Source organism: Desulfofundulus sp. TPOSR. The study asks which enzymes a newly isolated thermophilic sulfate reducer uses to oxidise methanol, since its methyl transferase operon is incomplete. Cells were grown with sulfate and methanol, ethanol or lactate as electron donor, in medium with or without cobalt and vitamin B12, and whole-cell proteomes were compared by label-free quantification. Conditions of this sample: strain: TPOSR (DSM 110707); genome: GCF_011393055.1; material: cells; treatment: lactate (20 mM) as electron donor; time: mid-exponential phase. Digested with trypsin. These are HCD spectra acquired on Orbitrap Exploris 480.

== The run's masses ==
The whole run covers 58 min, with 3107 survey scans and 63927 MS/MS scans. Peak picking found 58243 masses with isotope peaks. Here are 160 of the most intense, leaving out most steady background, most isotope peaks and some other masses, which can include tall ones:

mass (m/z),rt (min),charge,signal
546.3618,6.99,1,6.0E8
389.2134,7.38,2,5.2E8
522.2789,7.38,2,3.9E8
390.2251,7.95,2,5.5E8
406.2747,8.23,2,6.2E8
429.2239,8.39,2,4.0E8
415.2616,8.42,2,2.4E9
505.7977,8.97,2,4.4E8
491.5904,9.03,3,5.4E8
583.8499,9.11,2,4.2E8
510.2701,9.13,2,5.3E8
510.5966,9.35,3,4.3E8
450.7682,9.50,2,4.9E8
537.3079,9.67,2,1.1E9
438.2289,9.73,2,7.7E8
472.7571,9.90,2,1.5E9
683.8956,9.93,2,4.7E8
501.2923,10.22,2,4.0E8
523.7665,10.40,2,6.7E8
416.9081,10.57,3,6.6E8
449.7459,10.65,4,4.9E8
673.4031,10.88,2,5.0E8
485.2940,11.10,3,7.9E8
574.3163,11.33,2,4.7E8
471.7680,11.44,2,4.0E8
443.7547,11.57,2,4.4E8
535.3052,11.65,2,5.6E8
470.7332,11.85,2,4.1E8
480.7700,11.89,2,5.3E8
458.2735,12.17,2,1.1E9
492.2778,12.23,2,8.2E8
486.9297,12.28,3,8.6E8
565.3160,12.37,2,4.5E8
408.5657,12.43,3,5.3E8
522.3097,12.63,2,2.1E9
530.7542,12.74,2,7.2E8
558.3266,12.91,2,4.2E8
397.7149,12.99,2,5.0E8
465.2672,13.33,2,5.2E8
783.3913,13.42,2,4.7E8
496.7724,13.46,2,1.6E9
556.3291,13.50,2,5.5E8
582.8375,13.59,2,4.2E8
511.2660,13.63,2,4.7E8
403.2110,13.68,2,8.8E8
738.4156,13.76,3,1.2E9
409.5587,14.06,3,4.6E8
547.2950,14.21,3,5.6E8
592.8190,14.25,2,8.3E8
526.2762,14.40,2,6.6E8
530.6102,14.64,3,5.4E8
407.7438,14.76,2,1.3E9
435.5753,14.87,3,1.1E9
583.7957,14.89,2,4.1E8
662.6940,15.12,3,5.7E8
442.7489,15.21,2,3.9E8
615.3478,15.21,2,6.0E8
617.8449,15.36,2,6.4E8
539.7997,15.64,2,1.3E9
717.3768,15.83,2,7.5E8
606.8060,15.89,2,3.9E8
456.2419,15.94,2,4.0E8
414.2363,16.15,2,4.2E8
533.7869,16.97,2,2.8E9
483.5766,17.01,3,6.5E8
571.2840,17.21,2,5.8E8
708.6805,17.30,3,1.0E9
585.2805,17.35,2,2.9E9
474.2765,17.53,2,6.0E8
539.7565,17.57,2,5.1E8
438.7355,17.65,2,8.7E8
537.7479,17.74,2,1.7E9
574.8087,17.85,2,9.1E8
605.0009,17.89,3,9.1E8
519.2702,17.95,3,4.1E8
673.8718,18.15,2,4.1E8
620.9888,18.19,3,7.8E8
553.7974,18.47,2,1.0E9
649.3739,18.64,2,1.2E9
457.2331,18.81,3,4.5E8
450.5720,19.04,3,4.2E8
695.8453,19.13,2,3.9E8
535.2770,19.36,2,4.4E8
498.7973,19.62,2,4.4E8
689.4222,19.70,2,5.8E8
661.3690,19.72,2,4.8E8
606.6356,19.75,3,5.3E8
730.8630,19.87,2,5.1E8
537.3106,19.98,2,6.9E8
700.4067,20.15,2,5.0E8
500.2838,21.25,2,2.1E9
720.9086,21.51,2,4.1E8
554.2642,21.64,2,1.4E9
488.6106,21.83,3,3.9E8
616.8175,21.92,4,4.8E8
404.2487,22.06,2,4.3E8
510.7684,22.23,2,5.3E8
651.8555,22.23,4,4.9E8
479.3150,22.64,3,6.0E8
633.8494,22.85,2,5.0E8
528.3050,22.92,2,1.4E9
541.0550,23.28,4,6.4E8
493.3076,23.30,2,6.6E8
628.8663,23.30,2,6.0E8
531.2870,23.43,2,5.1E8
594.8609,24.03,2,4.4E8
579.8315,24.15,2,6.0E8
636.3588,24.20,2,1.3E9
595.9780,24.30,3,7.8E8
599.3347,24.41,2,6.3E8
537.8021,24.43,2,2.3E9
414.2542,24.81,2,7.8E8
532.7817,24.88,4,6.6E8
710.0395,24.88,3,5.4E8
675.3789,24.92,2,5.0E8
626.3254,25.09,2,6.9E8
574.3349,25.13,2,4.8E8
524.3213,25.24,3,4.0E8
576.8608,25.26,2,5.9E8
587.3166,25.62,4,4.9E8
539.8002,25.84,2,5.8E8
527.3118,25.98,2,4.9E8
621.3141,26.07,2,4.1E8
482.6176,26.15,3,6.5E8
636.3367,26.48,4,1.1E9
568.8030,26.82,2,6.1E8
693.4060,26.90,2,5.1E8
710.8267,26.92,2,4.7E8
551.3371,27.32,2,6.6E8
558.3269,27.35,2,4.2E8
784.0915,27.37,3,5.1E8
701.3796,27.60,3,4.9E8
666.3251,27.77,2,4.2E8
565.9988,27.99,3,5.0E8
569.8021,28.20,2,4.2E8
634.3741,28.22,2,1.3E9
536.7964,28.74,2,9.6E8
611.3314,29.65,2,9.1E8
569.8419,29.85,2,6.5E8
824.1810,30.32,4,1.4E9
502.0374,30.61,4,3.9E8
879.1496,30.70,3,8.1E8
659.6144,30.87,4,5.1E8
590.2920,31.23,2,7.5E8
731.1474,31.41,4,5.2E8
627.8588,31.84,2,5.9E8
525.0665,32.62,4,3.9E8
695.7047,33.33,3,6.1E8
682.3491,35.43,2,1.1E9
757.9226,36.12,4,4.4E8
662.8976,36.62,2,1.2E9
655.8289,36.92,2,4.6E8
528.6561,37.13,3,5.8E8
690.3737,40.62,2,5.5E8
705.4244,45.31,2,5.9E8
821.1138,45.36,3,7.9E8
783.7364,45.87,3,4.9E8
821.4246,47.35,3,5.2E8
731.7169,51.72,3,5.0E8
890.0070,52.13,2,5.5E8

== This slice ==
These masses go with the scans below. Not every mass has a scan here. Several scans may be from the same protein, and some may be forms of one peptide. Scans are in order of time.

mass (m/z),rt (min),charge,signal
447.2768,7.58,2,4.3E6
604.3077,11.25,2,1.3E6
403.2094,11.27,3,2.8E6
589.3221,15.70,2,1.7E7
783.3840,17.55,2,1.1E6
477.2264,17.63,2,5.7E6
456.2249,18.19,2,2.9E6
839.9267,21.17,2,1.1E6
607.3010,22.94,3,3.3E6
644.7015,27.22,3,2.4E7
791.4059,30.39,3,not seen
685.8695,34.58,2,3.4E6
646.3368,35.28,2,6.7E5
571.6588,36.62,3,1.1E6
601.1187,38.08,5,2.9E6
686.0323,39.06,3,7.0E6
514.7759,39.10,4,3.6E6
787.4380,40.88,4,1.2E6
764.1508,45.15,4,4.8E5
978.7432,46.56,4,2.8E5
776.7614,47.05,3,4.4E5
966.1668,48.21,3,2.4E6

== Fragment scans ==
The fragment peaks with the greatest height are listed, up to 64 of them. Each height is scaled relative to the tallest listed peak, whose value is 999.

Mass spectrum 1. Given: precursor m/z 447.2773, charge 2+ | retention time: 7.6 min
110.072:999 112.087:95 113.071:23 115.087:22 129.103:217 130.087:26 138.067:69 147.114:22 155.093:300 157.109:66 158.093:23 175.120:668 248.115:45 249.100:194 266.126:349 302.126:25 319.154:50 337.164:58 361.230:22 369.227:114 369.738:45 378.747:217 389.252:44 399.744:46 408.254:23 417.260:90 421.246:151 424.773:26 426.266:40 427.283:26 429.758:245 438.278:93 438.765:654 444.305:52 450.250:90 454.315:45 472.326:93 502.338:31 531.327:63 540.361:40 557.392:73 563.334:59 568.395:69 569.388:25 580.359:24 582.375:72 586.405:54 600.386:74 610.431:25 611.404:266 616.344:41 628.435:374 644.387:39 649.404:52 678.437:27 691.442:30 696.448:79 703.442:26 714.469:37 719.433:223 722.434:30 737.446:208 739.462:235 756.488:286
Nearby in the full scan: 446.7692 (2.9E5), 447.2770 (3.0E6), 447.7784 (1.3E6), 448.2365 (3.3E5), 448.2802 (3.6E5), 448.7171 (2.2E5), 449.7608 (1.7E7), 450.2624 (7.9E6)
Assigned peaks: 175.120: y1, 444.305: y3, 557.392: y4, 628.435: y5, 756.488: y6, 378.747: y6^2+, 266.126: b2, 337.164: b3, 450.250: b4, 563.334: b5, 719.433: b6, 157.109: y1-H2O, 158.093: y1-NH3, 427.283: y3-NH3, 540.361: y4-NH3, 611.404: y5-NH3, 739.462: y6-NH3, 248.115: b2-H2O, 249.100: b2-NH3, 319.154: b3-H2O, 691.442: a6, 438.278: prec-H2O^2+, 438.765: prec-NH3^2+, 454.315: internal-AILR, 110.072: immonium H, 112.087: immonium R-NH3
Likeliest peptide: HQAILRR (confidence 0.99)

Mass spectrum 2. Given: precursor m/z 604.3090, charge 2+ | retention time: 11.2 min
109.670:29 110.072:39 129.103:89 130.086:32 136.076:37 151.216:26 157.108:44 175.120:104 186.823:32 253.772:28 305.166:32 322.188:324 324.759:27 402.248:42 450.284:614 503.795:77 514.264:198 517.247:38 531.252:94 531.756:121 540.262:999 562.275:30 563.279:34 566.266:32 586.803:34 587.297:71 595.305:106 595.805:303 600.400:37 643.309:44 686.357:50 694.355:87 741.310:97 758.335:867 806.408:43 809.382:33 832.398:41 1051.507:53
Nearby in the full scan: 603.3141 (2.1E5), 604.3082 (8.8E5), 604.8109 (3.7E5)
Assigned peaks: no assignments
Likeliest peptide: none found

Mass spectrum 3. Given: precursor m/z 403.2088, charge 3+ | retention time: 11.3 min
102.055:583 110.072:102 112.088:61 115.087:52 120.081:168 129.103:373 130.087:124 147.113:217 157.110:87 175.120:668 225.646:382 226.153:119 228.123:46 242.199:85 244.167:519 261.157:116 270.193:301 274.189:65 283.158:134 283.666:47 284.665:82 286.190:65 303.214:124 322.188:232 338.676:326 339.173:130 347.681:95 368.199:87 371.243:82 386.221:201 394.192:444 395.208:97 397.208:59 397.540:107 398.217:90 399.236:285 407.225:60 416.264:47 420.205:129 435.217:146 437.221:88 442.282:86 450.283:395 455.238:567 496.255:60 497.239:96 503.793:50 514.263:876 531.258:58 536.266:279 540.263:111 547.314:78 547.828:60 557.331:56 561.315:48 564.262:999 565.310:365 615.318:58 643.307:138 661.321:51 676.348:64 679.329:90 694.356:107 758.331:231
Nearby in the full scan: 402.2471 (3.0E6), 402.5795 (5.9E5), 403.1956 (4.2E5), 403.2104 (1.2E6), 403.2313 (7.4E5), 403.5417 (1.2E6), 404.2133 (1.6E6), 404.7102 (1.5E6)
Assigned peaks: no assignments
Likeliest peptide: unassigned

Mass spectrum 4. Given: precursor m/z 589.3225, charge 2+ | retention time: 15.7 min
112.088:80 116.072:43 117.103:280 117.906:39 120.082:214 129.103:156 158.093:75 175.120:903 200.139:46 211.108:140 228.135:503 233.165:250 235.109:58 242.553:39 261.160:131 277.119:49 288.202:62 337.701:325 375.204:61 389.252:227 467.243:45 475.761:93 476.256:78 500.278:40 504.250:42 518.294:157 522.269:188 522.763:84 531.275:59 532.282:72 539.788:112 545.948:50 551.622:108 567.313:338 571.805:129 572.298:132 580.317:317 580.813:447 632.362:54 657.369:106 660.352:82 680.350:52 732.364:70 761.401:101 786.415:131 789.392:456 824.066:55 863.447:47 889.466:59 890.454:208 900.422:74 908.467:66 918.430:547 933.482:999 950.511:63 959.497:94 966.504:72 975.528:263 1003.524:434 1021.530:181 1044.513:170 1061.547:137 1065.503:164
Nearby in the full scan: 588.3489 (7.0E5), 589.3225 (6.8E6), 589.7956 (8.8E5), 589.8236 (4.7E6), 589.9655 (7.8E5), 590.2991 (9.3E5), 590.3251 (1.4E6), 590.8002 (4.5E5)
Assigned peaks: 175.120: y1, 288.202: y2, 389.252: y3, 518.294: y4, 337.701: y5^2+, 950.511: y7, 475.761: y7^2+, 539.788: y8^2+, 228.135: b2, 375.204: b3, 504.250: b4, 660.352: b5, 789.392: b6, 1003.524: b8, 158.093: y1-NH3, 500.278: y4-H2O, 657.369: y5-NH3, 786.415: y6-NH3, 933.482: y7-NH3, 467.243: y7-NH3^2+, 1061.547: y8-NH3, 531.275: y8-NH3^2+, 211.108: b2-NH3, 200.139: a2, 761.401: a6, 975.528: a8, 580.317: prec-H2O^2+, 580.813: prec-NH3^2+, 277.119: internal-FE, 112.088: immonium R-NH3, 120.082: immonium F
Likeliest peptide: VQFERETLR (confidence 0.99)

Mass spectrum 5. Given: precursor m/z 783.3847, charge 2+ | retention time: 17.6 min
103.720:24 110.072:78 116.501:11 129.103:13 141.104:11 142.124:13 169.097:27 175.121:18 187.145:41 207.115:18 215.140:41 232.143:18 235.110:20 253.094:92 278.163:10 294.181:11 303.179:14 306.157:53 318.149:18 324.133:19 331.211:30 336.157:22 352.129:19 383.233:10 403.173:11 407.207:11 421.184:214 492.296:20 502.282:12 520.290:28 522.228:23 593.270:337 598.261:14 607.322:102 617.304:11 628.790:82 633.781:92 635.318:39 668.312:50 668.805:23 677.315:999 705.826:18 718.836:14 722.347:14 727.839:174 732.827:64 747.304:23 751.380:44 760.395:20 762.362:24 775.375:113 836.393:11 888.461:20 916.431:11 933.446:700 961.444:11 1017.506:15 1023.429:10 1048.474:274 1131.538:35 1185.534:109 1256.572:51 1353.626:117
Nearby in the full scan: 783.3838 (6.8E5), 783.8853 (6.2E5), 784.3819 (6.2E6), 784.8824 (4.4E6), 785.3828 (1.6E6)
Assigned peaks: 175.121: y1, 303.179: y3, 760.395: y7, 888.461: y8, 1017.506: y9, 1131.538: y10, 235.110: b2, 336.157: b3, 318.149: b3-H2O, 207.115: a2
Likeliest peptide: AYTVNEQTENIGAR (confidence 0.90)

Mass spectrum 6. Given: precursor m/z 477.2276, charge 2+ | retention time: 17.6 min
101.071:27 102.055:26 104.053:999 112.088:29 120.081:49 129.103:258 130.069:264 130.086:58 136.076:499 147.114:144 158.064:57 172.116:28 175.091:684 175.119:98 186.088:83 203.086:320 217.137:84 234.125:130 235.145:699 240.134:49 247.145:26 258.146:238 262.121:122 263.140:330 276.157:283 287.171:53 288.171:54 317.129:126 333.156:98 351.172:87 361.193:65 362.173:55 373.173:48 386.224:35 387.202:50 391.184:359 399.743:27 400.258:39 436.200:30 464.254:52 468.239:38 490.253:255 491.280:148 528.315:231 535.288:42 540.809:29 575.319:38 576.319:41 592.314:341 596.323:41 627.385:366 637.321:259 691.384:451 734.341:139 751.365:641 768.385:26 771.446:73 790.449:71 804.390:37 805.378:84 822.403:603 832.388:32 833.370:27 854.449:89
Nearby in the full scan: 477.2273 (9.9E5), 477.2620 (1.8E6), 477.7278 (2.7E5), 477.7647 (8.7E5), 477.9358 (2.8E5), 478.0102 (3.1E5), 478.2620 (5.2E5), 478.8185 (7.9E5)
Assigned peaks: 147.114: y1, 276.157: y2, 391.184: y3, 490.253: y4, 637.321: y5, 751.365: y6, 822.403: y7, 203.086: b2, 317.129: b3, 129.103: y1-H2O, 130.086: y1-NH3, 258.146: y2-H2O, 373.173: y3-H2O, 734.341: y6-NH3, 804.390: y7-H2O, 805.378: y7-NH3, 175.091: a2, 186.088: internal-AN, 234.125: internal-NF-CO, 247.145: internal-FV, 262.121: internal-NF, 333.156: internal-ANF, 362.173: internal-FVD, 102.055: immonium E, 104.053: immonium M, 120.081: immonium F
Likeliest peptide: MANFVDEK (confidence 0.99)
Likely also present: VYVGALGM[Oxidation]K (2+), giving 263.140: b2, 351.172: y3, 464.254: y4, 592.314: y6, 691.384: y7, 854.449: y8

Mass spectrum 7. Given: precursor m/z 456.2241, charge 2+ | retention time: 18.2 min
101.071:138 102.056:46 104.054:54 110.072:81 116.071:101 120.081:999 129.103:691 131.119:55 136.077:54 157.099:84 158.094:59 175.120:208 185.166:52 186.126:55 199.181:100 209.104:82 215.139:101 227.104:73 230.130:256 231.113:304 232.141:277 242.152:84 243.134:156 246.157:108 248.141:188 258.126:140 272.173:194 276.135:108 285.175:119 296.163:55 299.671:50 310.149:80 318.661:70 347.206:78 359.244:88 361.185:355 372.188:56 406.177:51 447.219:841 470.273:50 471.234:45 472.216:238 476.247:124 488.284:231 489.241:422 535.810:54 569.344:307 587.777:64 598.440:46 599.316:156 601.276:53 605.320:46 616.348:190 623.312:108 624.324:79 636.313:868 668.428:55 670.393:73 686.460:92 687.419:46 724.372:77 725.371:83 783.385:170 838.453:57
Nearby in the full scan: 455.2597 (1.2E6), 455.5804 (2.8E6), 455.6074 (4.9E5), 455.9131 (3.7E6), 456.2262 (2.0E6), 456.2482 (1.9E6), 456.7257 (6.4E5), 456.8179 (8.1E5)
Assigned peaks: 175.120: y1, 232.141: y2, 361.185: y3, 489.241: y4, 636.313: y5, 318.661: y5^2+, 783.385: y6, 276.135: b2, 158.094: y1-NH3, 471.234: y4-H2O, 472.216: y4-NH3, 310.149: y5-NH3^2+, 258.126: b2-H2O, 406.177: b3-NH3, 101.071: a1, 248.141: a2, 447.219: prec-H2O^2+, 102.056: immonium E, 120.081: immonium F
Likeliest peptide: QFFQEGR (confidence 0.99)

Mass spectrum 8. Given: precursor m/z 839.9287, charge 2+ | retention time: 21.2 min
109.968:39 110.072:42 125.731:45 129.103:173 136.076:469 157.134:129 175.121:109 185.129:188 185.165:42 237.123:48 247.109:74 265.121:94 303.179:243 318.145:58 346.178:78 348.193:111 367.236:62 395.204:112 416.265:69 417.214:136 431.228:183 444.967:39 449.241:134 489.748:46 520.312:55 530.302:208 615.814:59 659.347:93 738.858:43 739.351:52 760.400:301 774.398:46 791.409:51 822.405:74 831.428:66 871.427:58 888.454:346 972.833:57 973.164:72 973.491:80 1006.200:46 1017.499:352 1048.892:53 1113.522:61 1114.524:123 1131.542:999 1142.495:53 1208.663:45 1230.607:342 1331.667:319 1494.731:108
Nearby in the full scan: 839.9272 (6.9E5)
Against scan 5, the neutral mass is about 113.09 Da heavier. Shared peaks include scan 5's y1, y3, y7, y8, y9 and y10. Moved by the same mass: that scan's b2 to 348.193 (b3 here), b3 to 449.241 (b4 here).
Assigned peaks: 175.121: y1, 303.179: y3, 416.265: y4, 530.302: y5, 659.347: y6, 760.400: y7, 888.454: y8, 1017.499: y9, 1131.542: y10, 1230.607: y11, 615.814: y11^2+, 1331.667: y12, 1494.731: y13, 185.129: b2, 348.193: b3, 449.241: b4, 791.409: b7, 871.427: y8-NH3, 1113.522: y10-H2O, 1114.524: y10-NH3, 738.858: y13-H2O^2+, 739.351: y13-NH3^2+, 431.228: b4-H2O, 157.134: a2, 237.123: internal-YT-CO, 247.109: internal-YT-H2O, 265.121: internal-YT, 136.076: immonium Y
Likeliest peptide: IAYTVNEQTENIGAR (confidence 0.99)

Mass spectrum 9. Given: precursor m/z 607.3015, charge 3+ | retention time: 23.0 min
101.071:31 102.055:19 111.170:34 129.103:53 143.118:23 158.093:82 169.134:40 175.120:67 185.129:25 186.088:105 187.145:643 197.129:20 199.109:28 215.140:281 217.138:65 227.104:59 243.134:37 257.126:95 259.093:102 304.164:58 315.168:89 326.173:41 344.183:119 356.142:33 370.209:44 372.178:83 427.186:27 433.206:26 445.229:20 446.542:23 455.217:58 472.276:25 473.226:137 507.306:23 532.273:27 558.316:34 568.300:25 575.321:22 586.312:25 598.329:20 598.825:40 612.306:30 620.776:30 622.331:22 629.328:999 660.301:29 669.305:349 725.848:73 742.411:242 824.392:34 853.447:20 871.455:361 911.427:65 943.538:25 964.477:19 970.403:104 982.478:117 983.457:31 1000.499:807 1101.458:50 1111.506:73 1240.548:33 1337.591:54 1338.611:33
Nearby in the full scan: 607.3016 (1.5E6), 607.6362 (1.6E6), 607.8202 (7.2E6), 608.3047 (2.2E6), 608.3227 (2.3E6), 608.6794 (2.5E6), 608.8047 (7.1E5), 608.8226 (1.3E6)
Assigned peaks: 175.120: y1, 507.306: y4, 622.331: y5, 824.392: y7, 911.427: y8, 1111.506: y10, 1240.548: y11, 620.776: y11^2+, 1337.591: y12, 669.305: y12^2+, 725.848: y13^2+, 186.088: b2, 257.126: b3, 370.209: b4, 660.301: y12-H2O^2+, 158.093: a2, 427.186: internal-PEEA, 102.055: immonium E
Likeliest peptide: NAALLPEEASSDDFKGR (confidence 0.99)
Likely also present: TLEELPVEER (2+), giving 215.140: b2, 304.164: y2, 344.183: b3, 433.206: y3, 473.226: b4, 532.273: y4, 586.312: b5, 629.328: y5, 742.411: y6, 871.455: y7, 1000.499: y8

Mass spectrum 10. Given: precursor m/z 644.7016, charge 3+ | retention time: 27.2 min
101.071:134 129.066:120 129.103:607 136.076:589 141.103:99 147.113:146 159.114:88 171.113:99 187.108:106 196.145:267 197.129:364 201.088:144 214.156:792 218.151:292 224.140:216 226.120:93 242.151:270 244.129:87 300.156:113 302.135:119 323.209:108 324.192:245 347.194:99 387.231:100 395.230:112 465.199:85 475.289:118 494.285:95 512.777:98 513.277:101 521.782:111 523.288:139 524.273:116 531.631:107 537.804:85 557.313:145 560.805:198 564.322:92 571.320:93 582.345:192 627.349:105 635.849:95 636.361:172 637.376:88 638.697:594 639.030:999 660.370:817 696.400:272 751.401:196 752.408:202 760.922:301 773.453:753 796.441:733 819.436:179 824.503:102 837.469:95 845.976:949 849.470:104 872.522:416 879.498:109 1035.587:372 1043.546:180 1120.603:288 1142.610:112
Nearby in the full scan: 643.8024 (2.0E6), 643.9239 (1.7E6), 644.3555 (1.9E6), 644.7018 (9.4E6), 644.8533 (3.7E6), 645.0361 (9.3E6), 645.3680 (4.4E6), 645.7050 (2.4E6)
Assigned peaks: 147.113: y1, 218.151: y2, 347.194: y3, 475.289: y4, 660.370: y6, 773.453: y7, 387.231: y7^2+, 872.522: y8, 1035.587: y9, 582.345: y10^2+, 696.400: y12^2+, 760.922: y13^2+, 796.441: y14^2+, 845.976: y15^2+, 564.322: y15^3+, 242.151: b2, 129.103: y1-H2O, 752.408: y13-NH3^2+, 837.469: y15-NH3^2+, 224.140: b2-H2O, 323.209: b3-H2O, 324.192: b3-NH3, 395.230: b4-NH3, 523.288: b5-H2O, 524.273: b5-NH3, 751.401: b7-H2O, 879.498: b8-H2O, 1043.546: b9-NH3, 521.782: b9-H2O^2+, 1142.610: b10-NH3, 571.320: b10-H2O^2+, 849.470: b15-NH3^2+, 101.071: a1, 214.156: a2, 638.697: prec-H2O^3+, 639.030: prec-NH3^3+, 171.113: internal-VA, 201.088: internal-AE, 244.129: internal-DK, 300.156: internal-VAE, 136.076: immonium Y
Likeliest peptide: QIVAELDKYVIGQKEAK (confidence 0.99)

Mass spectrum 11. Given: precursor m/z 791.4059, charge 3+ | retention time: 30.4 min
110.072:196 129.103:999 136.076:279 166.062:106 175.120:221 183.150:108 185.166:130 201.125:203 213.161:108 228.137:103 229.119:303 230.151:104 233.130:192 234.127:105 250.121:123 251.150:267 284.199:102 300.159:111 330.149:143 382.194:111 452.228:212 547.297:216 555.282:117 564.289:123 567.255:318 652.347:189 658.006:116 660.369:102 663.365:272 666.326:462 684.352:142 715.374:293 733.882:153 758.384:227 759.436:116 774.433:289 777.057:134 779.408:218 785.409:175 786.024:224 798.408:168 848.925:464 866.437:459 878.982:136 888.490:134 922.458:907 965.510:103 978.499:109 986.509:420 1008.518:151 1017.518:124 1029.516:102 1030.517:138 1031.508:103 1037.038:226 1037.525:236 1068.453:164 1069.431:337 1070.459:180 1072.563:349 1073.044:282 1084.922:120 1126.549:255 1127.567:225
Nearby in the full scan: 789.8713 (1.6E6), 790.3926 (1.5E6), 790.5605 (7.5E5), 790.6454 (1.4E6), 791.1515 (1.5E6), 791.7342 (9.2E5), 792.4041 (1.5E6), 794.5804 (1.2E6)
Assigned peaks: 175.120: y1, 684.352: y12^2+, 733.882: y13^2+, 798.408: y14^2+, 848.925: y15^2+, 922.458: y16^2+, 986.509: y17^2+, 1037.038: y18^2+, 1072.563: y19^2+, 715.374: y19^3+, 758.384: y20^3+, 229.119: b2, 300.159: b3, 1030.517: y9-H2O, 1031.508: y9-NH3, 201.125: a2, 785.409: prec-H2O^3+, 136.076: immonium Y
Likeliest peptide: VEATKFTEVGYVGRDVESMVR (confidence 0.90)
Likely also present: IHMEEDAGKLIHQGTIATSPYSLVDYNR (4+), giving 251.150: b2, 382.194: b3, 452.228: y3, 567.255: y4, 666.326: y5, 779.408: y6, 1029.516: y8

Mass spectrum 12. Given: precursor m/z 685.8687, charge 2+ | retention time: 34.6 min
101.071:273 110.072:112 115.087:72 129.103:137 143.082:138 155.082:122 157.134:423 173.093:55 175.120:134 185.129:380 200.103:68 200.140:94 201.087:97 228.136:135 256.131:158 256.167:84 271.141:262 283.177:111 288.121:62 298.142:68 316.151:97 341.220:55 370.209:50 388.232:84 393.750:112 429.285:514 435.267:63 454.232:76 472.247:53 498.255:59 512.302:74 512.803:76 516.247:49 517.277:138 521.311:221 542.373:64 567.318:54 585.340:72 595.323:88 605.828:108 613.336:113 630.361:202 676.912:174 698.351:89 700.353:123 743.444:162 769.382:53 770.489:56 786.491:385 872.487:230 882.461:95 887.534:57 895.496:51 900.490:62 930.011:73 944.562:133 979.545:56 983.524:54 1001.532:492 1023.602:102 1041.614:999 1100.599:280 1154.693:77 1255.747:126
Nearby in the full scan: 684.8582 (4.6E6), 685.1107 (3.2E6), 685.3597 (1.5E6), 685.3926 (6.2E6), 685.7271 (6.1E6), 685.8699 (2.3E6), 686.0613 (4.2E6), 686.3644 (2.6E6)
Assigned peaks: 175.120: y1, 388.232: y4, 517.277: y5, 630.361: y6, 743.444: y7, 872.487: y8, 1001.532: y9, 1100.599: y10, 143.082: b2, 271.141: b3, 370.209: b4, 613.336: y6-NH3, 605.828: y11-H2O^2+, 115.087: a2, 101.071: immonium Q
Likeliest peptide: AAQVEELLEAAAR (confidence 0.99)

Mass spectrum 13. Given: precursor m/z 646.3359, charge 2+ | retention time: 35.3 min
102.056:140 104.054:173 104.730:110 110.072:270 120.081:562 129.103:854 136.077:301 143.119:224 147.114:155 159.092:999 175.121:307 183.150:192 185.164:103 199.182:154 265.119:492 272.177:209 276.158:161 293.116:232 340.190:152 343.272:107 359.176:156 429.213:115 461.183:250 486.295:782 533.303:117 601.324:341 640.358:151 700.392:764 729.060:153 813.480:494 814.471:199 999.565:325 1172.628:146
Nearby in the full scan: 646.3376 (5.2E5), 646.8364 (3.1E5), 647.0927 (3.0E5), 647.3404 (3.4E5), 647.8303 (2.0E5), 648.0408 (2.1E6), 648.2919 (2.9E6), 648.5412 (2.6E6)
Assigned peaks: 147.114: y1, 276.158: y2, 486.295: y4, 601.324: y5, 700.392: y6, 813.480: y7, 999.565: y8, 293.116: b2, 129.103: y1-H2O, 461.183: b3-H2O, 102.056: a1, 265.119: a2, 340.190: internal-PIE, 136.077: immonium Y, 159.092: immonium W
Likeliest peptide: EYWIVDPIEK (confidence 0.99)

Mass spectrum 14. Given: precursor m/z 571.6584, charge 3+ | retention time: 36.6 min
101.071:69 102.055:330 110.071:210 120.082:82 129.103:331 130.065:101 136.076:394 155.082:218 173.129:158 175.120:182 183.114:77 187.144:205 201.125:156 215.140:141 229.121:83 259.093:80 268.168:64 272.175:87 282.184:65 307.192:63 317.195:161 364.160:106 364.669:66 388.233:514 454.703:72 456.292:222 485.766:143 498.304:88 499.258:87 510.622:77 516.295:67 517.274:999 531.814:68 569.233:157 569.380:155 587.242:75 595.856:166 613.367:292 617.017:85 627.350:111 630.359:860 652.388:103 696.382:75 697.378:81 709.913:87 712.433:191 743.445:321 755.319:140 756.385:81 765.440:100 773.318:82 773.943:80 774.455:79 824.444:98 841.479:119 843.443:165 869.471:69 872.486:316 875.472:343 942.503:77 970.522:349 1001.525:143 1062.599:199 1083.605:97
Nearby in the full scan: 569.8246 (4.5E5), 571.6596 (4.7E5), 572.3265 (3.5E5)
Compared with scan 12, this peptide measures about 342.23 Da heavier. Shared peaks include scan 12's y1, y4, y5, y6, y7, y8 and y9. Moved by the same mass: that scan's b3 to 613.367 (b6 here), b4 to 712.433 (b7 here).
Assigned peaks: 175.120: y1, 317.195: y3, 388.233: y4, 517.274: y5, 630.359: y6, 743.445: y7, 872.486: y8, 1001.525: y9, 215.140: b2, 613.367: b6, 307.192: b6^2+, 712.433: b7, 841.479: b8, 970.522: b9, 485.766: b9^2+, 1083.605: b10, 499.258: y5-H2O, 824.444: b8-NH3, 187.144: a2, 201.125: internal-VE-CO, 229.121: internal-VE, 259.093: internal-EE, 101.071: immonium Q, 102.055: immonium E
Likeliest peptide: TLKAAQVEELLEAAAR (confidence 0.99)

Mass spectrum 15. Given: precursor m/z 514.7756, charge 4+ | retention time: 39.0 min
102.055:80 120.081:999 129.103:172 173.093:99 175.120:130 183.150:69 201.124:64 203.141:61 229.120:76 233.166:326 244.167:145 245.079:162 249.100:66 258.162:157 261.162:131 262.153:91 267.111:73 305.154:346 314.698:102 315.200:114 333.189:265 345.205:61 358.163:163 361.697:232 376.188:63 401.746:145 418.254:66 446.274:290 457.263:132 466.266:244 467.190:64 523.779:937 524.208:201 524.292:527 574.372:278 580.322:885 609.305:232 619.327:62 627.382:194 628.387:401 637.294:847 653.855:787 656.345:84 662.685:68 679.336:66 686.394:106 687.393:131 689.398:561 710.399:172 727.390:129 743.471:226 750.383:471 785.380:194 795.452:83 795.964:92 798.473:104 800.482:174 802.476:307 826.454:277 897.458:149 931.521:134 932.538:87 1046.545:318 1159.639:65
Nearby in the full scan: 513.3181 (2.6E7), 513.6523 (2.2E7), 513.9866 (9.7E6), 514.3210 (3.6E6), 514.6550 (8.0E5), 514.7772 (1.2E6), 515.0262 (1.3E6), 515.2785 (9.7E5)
Assigned peaks: 175.120: y1, 262.153: y2, 333.189: y3, 446.274: y4, 574.372: y5, 689.398: y6, 345.205: y6^2+, 802.476: y7, 401.746: y7^2+, 931.521: y8, 466.266: y8^2+, 1046.545: y9, 523.779: y9^2+, 1159.639: y10, 580.322: y10^2+, 653.855: y11^2+, 710.399: y12^2+, 795.452: y14^2+, 467.190: b4, 524.208: b5, 637.294: b6, 750.383: b7, 897.458: b8, 457.263: y8-H2O^2+, 173.093: a2, 609.305: a6, 201.124: internal-LD-CO, 229.120: internal-LD, 233.166: internal-IF-CO, 245.079: internal-DE, 249.100: internal-EH-H2O, 261.162: internal-IF, 267.111: internal-EH, 358.163: internal-LDE, 376.188: internal-FLD, 102.055: immonium E, 120.081: immonium F
Likeliest peptide: AEEHGIIFLDEIDKIASR (confidence 0.99)

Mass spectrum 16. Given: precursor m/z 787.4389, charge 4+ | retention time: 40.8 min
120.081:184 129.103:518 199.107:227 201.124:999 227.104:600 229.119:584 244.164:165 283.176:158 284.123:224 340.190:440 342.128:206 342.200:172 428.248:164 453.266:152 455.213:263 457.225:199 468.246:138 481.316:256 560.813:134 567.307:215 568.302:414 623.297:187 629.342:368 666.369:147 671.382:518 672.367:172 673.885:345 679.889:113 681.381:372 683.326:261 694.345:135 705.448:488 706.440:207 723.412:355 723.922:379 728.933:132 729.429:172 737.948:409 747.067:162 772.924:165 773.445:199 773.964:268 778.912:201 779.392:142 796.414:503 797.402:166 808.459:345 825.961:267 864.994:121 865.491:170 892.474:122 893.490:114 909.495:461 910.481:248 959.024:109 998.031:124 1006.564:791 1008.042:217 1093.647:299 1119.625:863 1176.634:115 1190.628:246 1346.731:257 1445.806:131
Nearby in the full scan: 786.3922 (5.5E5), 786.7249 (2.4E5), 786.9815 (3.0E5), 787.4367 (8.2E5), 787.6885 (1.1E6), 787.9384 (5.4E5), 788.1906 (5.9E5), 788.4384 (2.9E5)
Assigned peaks: no assignments
Likeliest peptide: no reliable match

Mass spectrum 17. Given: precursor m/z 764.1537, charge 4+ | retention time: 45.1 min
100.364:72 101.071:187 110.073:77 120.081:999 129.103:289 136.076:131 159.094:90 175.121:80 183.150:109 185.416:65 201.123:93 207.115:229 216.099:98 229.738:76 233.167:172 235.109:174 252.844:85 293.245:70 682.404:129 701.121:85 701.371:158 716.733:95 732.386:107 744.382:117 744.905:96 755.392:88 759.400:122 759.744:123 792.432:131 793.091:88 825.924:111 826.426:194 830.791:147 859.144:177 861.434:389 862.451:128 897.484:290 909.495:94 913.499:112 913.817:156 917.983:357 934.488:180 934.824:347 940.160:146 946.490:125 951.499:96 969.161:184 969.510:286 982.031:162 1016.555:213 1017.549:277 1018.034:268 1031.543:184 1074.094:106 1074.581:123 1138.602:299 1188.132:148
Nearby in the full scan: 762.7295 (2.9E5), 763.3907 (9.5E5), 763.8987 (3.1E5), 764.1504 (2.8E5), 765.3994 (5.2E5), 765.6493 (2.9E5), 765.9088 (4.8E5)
Assigned peaks: 175.121: y1, 744.382: y13^2+, 825.924: y14^2+, 861.434: y15^2+, 917.983: y16^2+, 982.031: y17^2+, 1017.549: y18^2+, 1074.094: y19^2+, 1138.602: y20^2+, 759.400: y20^3+, 1188.132: y21^2+, 792.432: y21^3+, 859.144: y23^3+, 897.484: y24^3+, 940.160: y25^3+, 969.161: y26^3+, 235.109: b2, 207.115: a2, 201.123: internal-SL, 216.099: internal-SQ, 101.071: immonium Q, 120.081: immonium F, 136.076: immonium Y, 826.426: y14^2+ isotope
Likeliest peptide: FSQDSLVEIAKIAYTVNEQTENIGARR isolated at M+1 (confidence 0.98)

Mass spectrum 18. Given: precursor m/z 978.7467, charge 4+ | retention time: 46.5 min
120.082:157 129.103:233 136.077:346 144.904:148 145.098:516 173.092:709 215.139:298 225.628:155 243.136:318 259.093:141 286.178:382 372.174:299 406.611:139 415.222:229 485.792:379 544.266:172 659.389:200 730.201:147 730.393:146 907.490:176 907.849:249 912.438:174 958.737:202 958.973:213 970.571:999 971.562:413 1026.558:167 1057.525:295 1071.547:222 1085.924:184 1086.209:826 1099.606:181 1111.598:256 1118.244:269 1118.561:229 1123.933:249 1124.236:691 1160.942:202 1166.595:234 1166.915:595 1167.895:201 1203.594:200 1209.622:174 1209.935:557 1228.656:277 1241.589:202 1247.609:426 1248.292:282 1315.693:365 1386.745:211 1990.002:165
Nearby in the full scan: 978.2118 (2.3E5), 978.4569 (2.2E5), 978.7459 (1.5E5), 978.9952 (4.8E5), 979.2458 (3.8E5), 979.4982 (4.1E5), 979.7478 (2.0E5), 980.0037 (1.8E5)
Assigned peaks: 659.389: y6, 970.571: y9, 485.792: y9^2+, 1099.606: y10, 1228.656: y11, 1315.693: y12, 1386.745: y13, 1166.595: y30^3+, 1209.622: y31^3+, 173.092: b2, 286.178: b3, 415.222: b4, 544.266: b5, 145.098: a2, 120.082: immonium F, 136.077: immonium Y
Likeliest peptide: TALEEISESAFYLRYEQGKYFASEEPTINSVLAR (confidence 0.90)

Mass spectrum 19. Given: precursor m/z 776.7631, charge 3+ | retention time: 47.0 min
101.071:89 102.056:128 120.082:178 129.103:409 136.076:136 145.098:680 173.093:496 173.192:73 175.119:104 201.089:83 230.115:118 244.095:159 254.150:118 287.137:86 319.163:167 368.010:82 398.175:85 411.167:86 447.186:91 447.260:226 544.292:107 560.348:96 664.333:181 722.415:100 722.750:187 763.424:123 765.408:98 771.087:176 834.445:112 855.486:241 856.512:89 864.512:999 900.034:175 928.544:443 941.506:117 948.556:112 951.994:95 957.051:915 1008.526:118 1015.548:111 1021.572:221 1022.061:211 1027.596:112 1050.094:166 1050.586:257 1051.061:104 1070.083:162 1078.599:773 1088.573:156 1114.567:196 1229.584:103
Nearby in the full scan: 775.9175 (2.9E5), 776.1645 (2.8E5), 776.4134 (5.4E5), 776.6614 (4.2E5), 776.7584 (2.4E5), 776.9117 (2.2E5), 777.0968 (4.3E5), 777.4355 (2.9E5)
Assigned peaks: 319.163: y3, 447.260: y4, 560.348: y5, 864.512: y15^2+, 900.034: y16^2+, 928.544: y17^2+, 957.051: y18^2+, 1021.572: y19^2+, 1050.094: y20^2+, 1078.599: y21^2+, 173.093: b2, 230.115: b3, 287.137: b4, 941.506: b19^2+, 129.103: y1-H2O, 1070.083: y21-NH3^2+, 398.175: b5-H2O, 145.098: a2, 771.087: prec-NH3^3+, 244.095: internal-GGE, 102.056: immonium E, 120.082: immonium F
Likeliest peptide: TAGGEGGAPFIELIRDALIKDGK (confidence 0.90)

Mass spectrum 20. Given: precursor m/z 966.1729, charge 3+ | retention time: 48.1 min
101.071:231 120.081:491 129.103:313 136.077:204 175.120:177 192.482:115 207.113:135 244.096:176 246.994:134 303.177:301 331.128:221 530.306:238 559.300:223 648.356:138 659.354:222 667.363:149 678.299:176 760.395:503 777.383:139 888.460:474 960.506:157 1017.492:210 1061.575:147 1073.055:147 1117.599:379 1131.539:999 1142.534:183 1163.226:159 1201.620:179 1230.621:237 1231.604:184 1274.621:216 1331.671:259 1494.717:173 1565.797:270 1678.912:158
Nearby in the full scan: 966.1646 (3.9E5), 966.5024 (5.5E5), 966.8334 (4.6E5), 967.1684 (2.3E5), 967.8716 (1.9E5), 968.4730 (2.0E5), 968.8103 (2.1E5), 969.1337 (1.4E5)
Relative to scan 8, this peptide measures about 1217.65 Da heavier. Shared peaks include scan 8's y6, y7, y8, y9, y10, y11, y12 and y13.
Assigned peaks: 175.120: y1, 303.177: y3, 530.306: y5, 659.354: y6, 760.395: y7, 888.460: y8, 1017.492: y9, 1131.539: y10, 1230.621: y11, 1331.671: y12, 1494.717: y13, 678.299: b6, 777.383: b7, 1565.797: b14, 1201.620: b11-NH3, 207.113: a2, 331.128: internal-SQD, 101.071: immonium Q, 120.081: immonium F, 136.077: immonium Y
Likeliest peptide: FSQDSLVEIAKIAYTVNEQTENIGAR (confidence 0.90)

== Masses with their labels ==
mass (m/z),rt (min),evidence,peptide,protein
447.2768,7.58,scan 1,HQAILRR,"Endonuclease, Uma2 family (Restriction endonuclease fold) (A0A1M6GFH3)"
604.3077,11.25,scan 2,unassigned,-
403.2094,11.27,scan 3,unassigned,-
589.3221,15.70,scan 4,VQFERETLR,hslU
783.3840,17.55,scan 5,AYTVNEQTENIGAR,hslU
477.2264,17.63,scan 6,MANFVDEK,"Endonuclease, Uma2 family (Restriction endonuclease fold) (A0A1M6GFH3)"
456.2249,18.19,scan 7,QFFQEGR,Putative ABC transport system ATP-binding protein (A0A1M6AI33)
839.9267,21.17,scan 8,IAYTVNEQTENIGAR,hslU
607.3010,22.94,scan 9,NAALLPEEASSDDFKGR,DUF7744 domain-containing protein (A0A1M6CPV5)
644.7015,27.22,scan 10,QIVAELDKYVIGQKEAK,hslU
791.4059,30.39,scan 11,VEATKFTEVGYVGRDVESMVR,hslU
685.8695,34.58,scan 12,AAQVEELLEAAAR,DUF7744 domain-containing protein (A0A1M6CPV5)
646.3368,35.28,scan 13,EYWIVDPIEK,"Endonuclease, Uma2 family (Restriction endonuclease fold) (A0A1M6GFH3)"
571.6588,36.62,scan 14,TLKAAQVEELLEAAAR,DUF7744 domain-containing protein (A0A1M6CPV5)
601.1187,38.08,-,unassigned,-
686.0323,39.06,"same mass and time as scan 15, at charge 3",AEEHGIIFLDEIDKIASR,hslU
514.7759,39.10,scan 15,AEEHGIIFLDEIDKIASR,hslU
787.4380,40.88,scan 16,unassigned,-
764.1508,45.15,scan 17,FSQDSLVEIAKIAYTVNEQTENIGARR isolated at M+1,hslU
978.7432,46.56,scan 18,TALEEISESAFYLRYEQGKYFASEEPTINSVLAR,DUF7744 domain-containing protein (A0A1M6CPV5)
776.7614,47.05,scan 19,TAGGEGGAPFIELIRDALIKDGK,DUF7744 domain-containing protein (A0A1M6CPV5)
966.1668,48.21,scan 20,FSQDSLVEIAKIAYTVNEQTENIGAR,hslU

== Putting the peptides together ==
- Scans 1, 6 and 13: 3 peptides of Endonuclease, Uma2 family (Restriction endonuclease fold) (SAMN02745219_01716, A0A1M6GFH3, Desulfofundulus thermosubterraneus). These scans cover residues 47-53, 58-65 and 139-148 of its 192 residues.
- Scans 4, 5, 8, 10, 11, 15, 17 and 20: 8 peptides of ATP-dependent protease ATPase subunit HslU (hslU, A0A1M6EY39, Desulfofundulus thermosubterraneus). These scans cover residues 8-24, 81-101, 177-185, 273-290 and 394-420 of its 469 residues.
- Scans 9, 12, 14, 18 and 19: 5 peptides of DUF7744 domain-containing protein (SAMN02745219_00714, A0A1M6CPV5, Desulfofundulus thermosubterraneus). These scans cover residues 336-352, 515-548, 552-567 and 731-753 of its 1073 residues.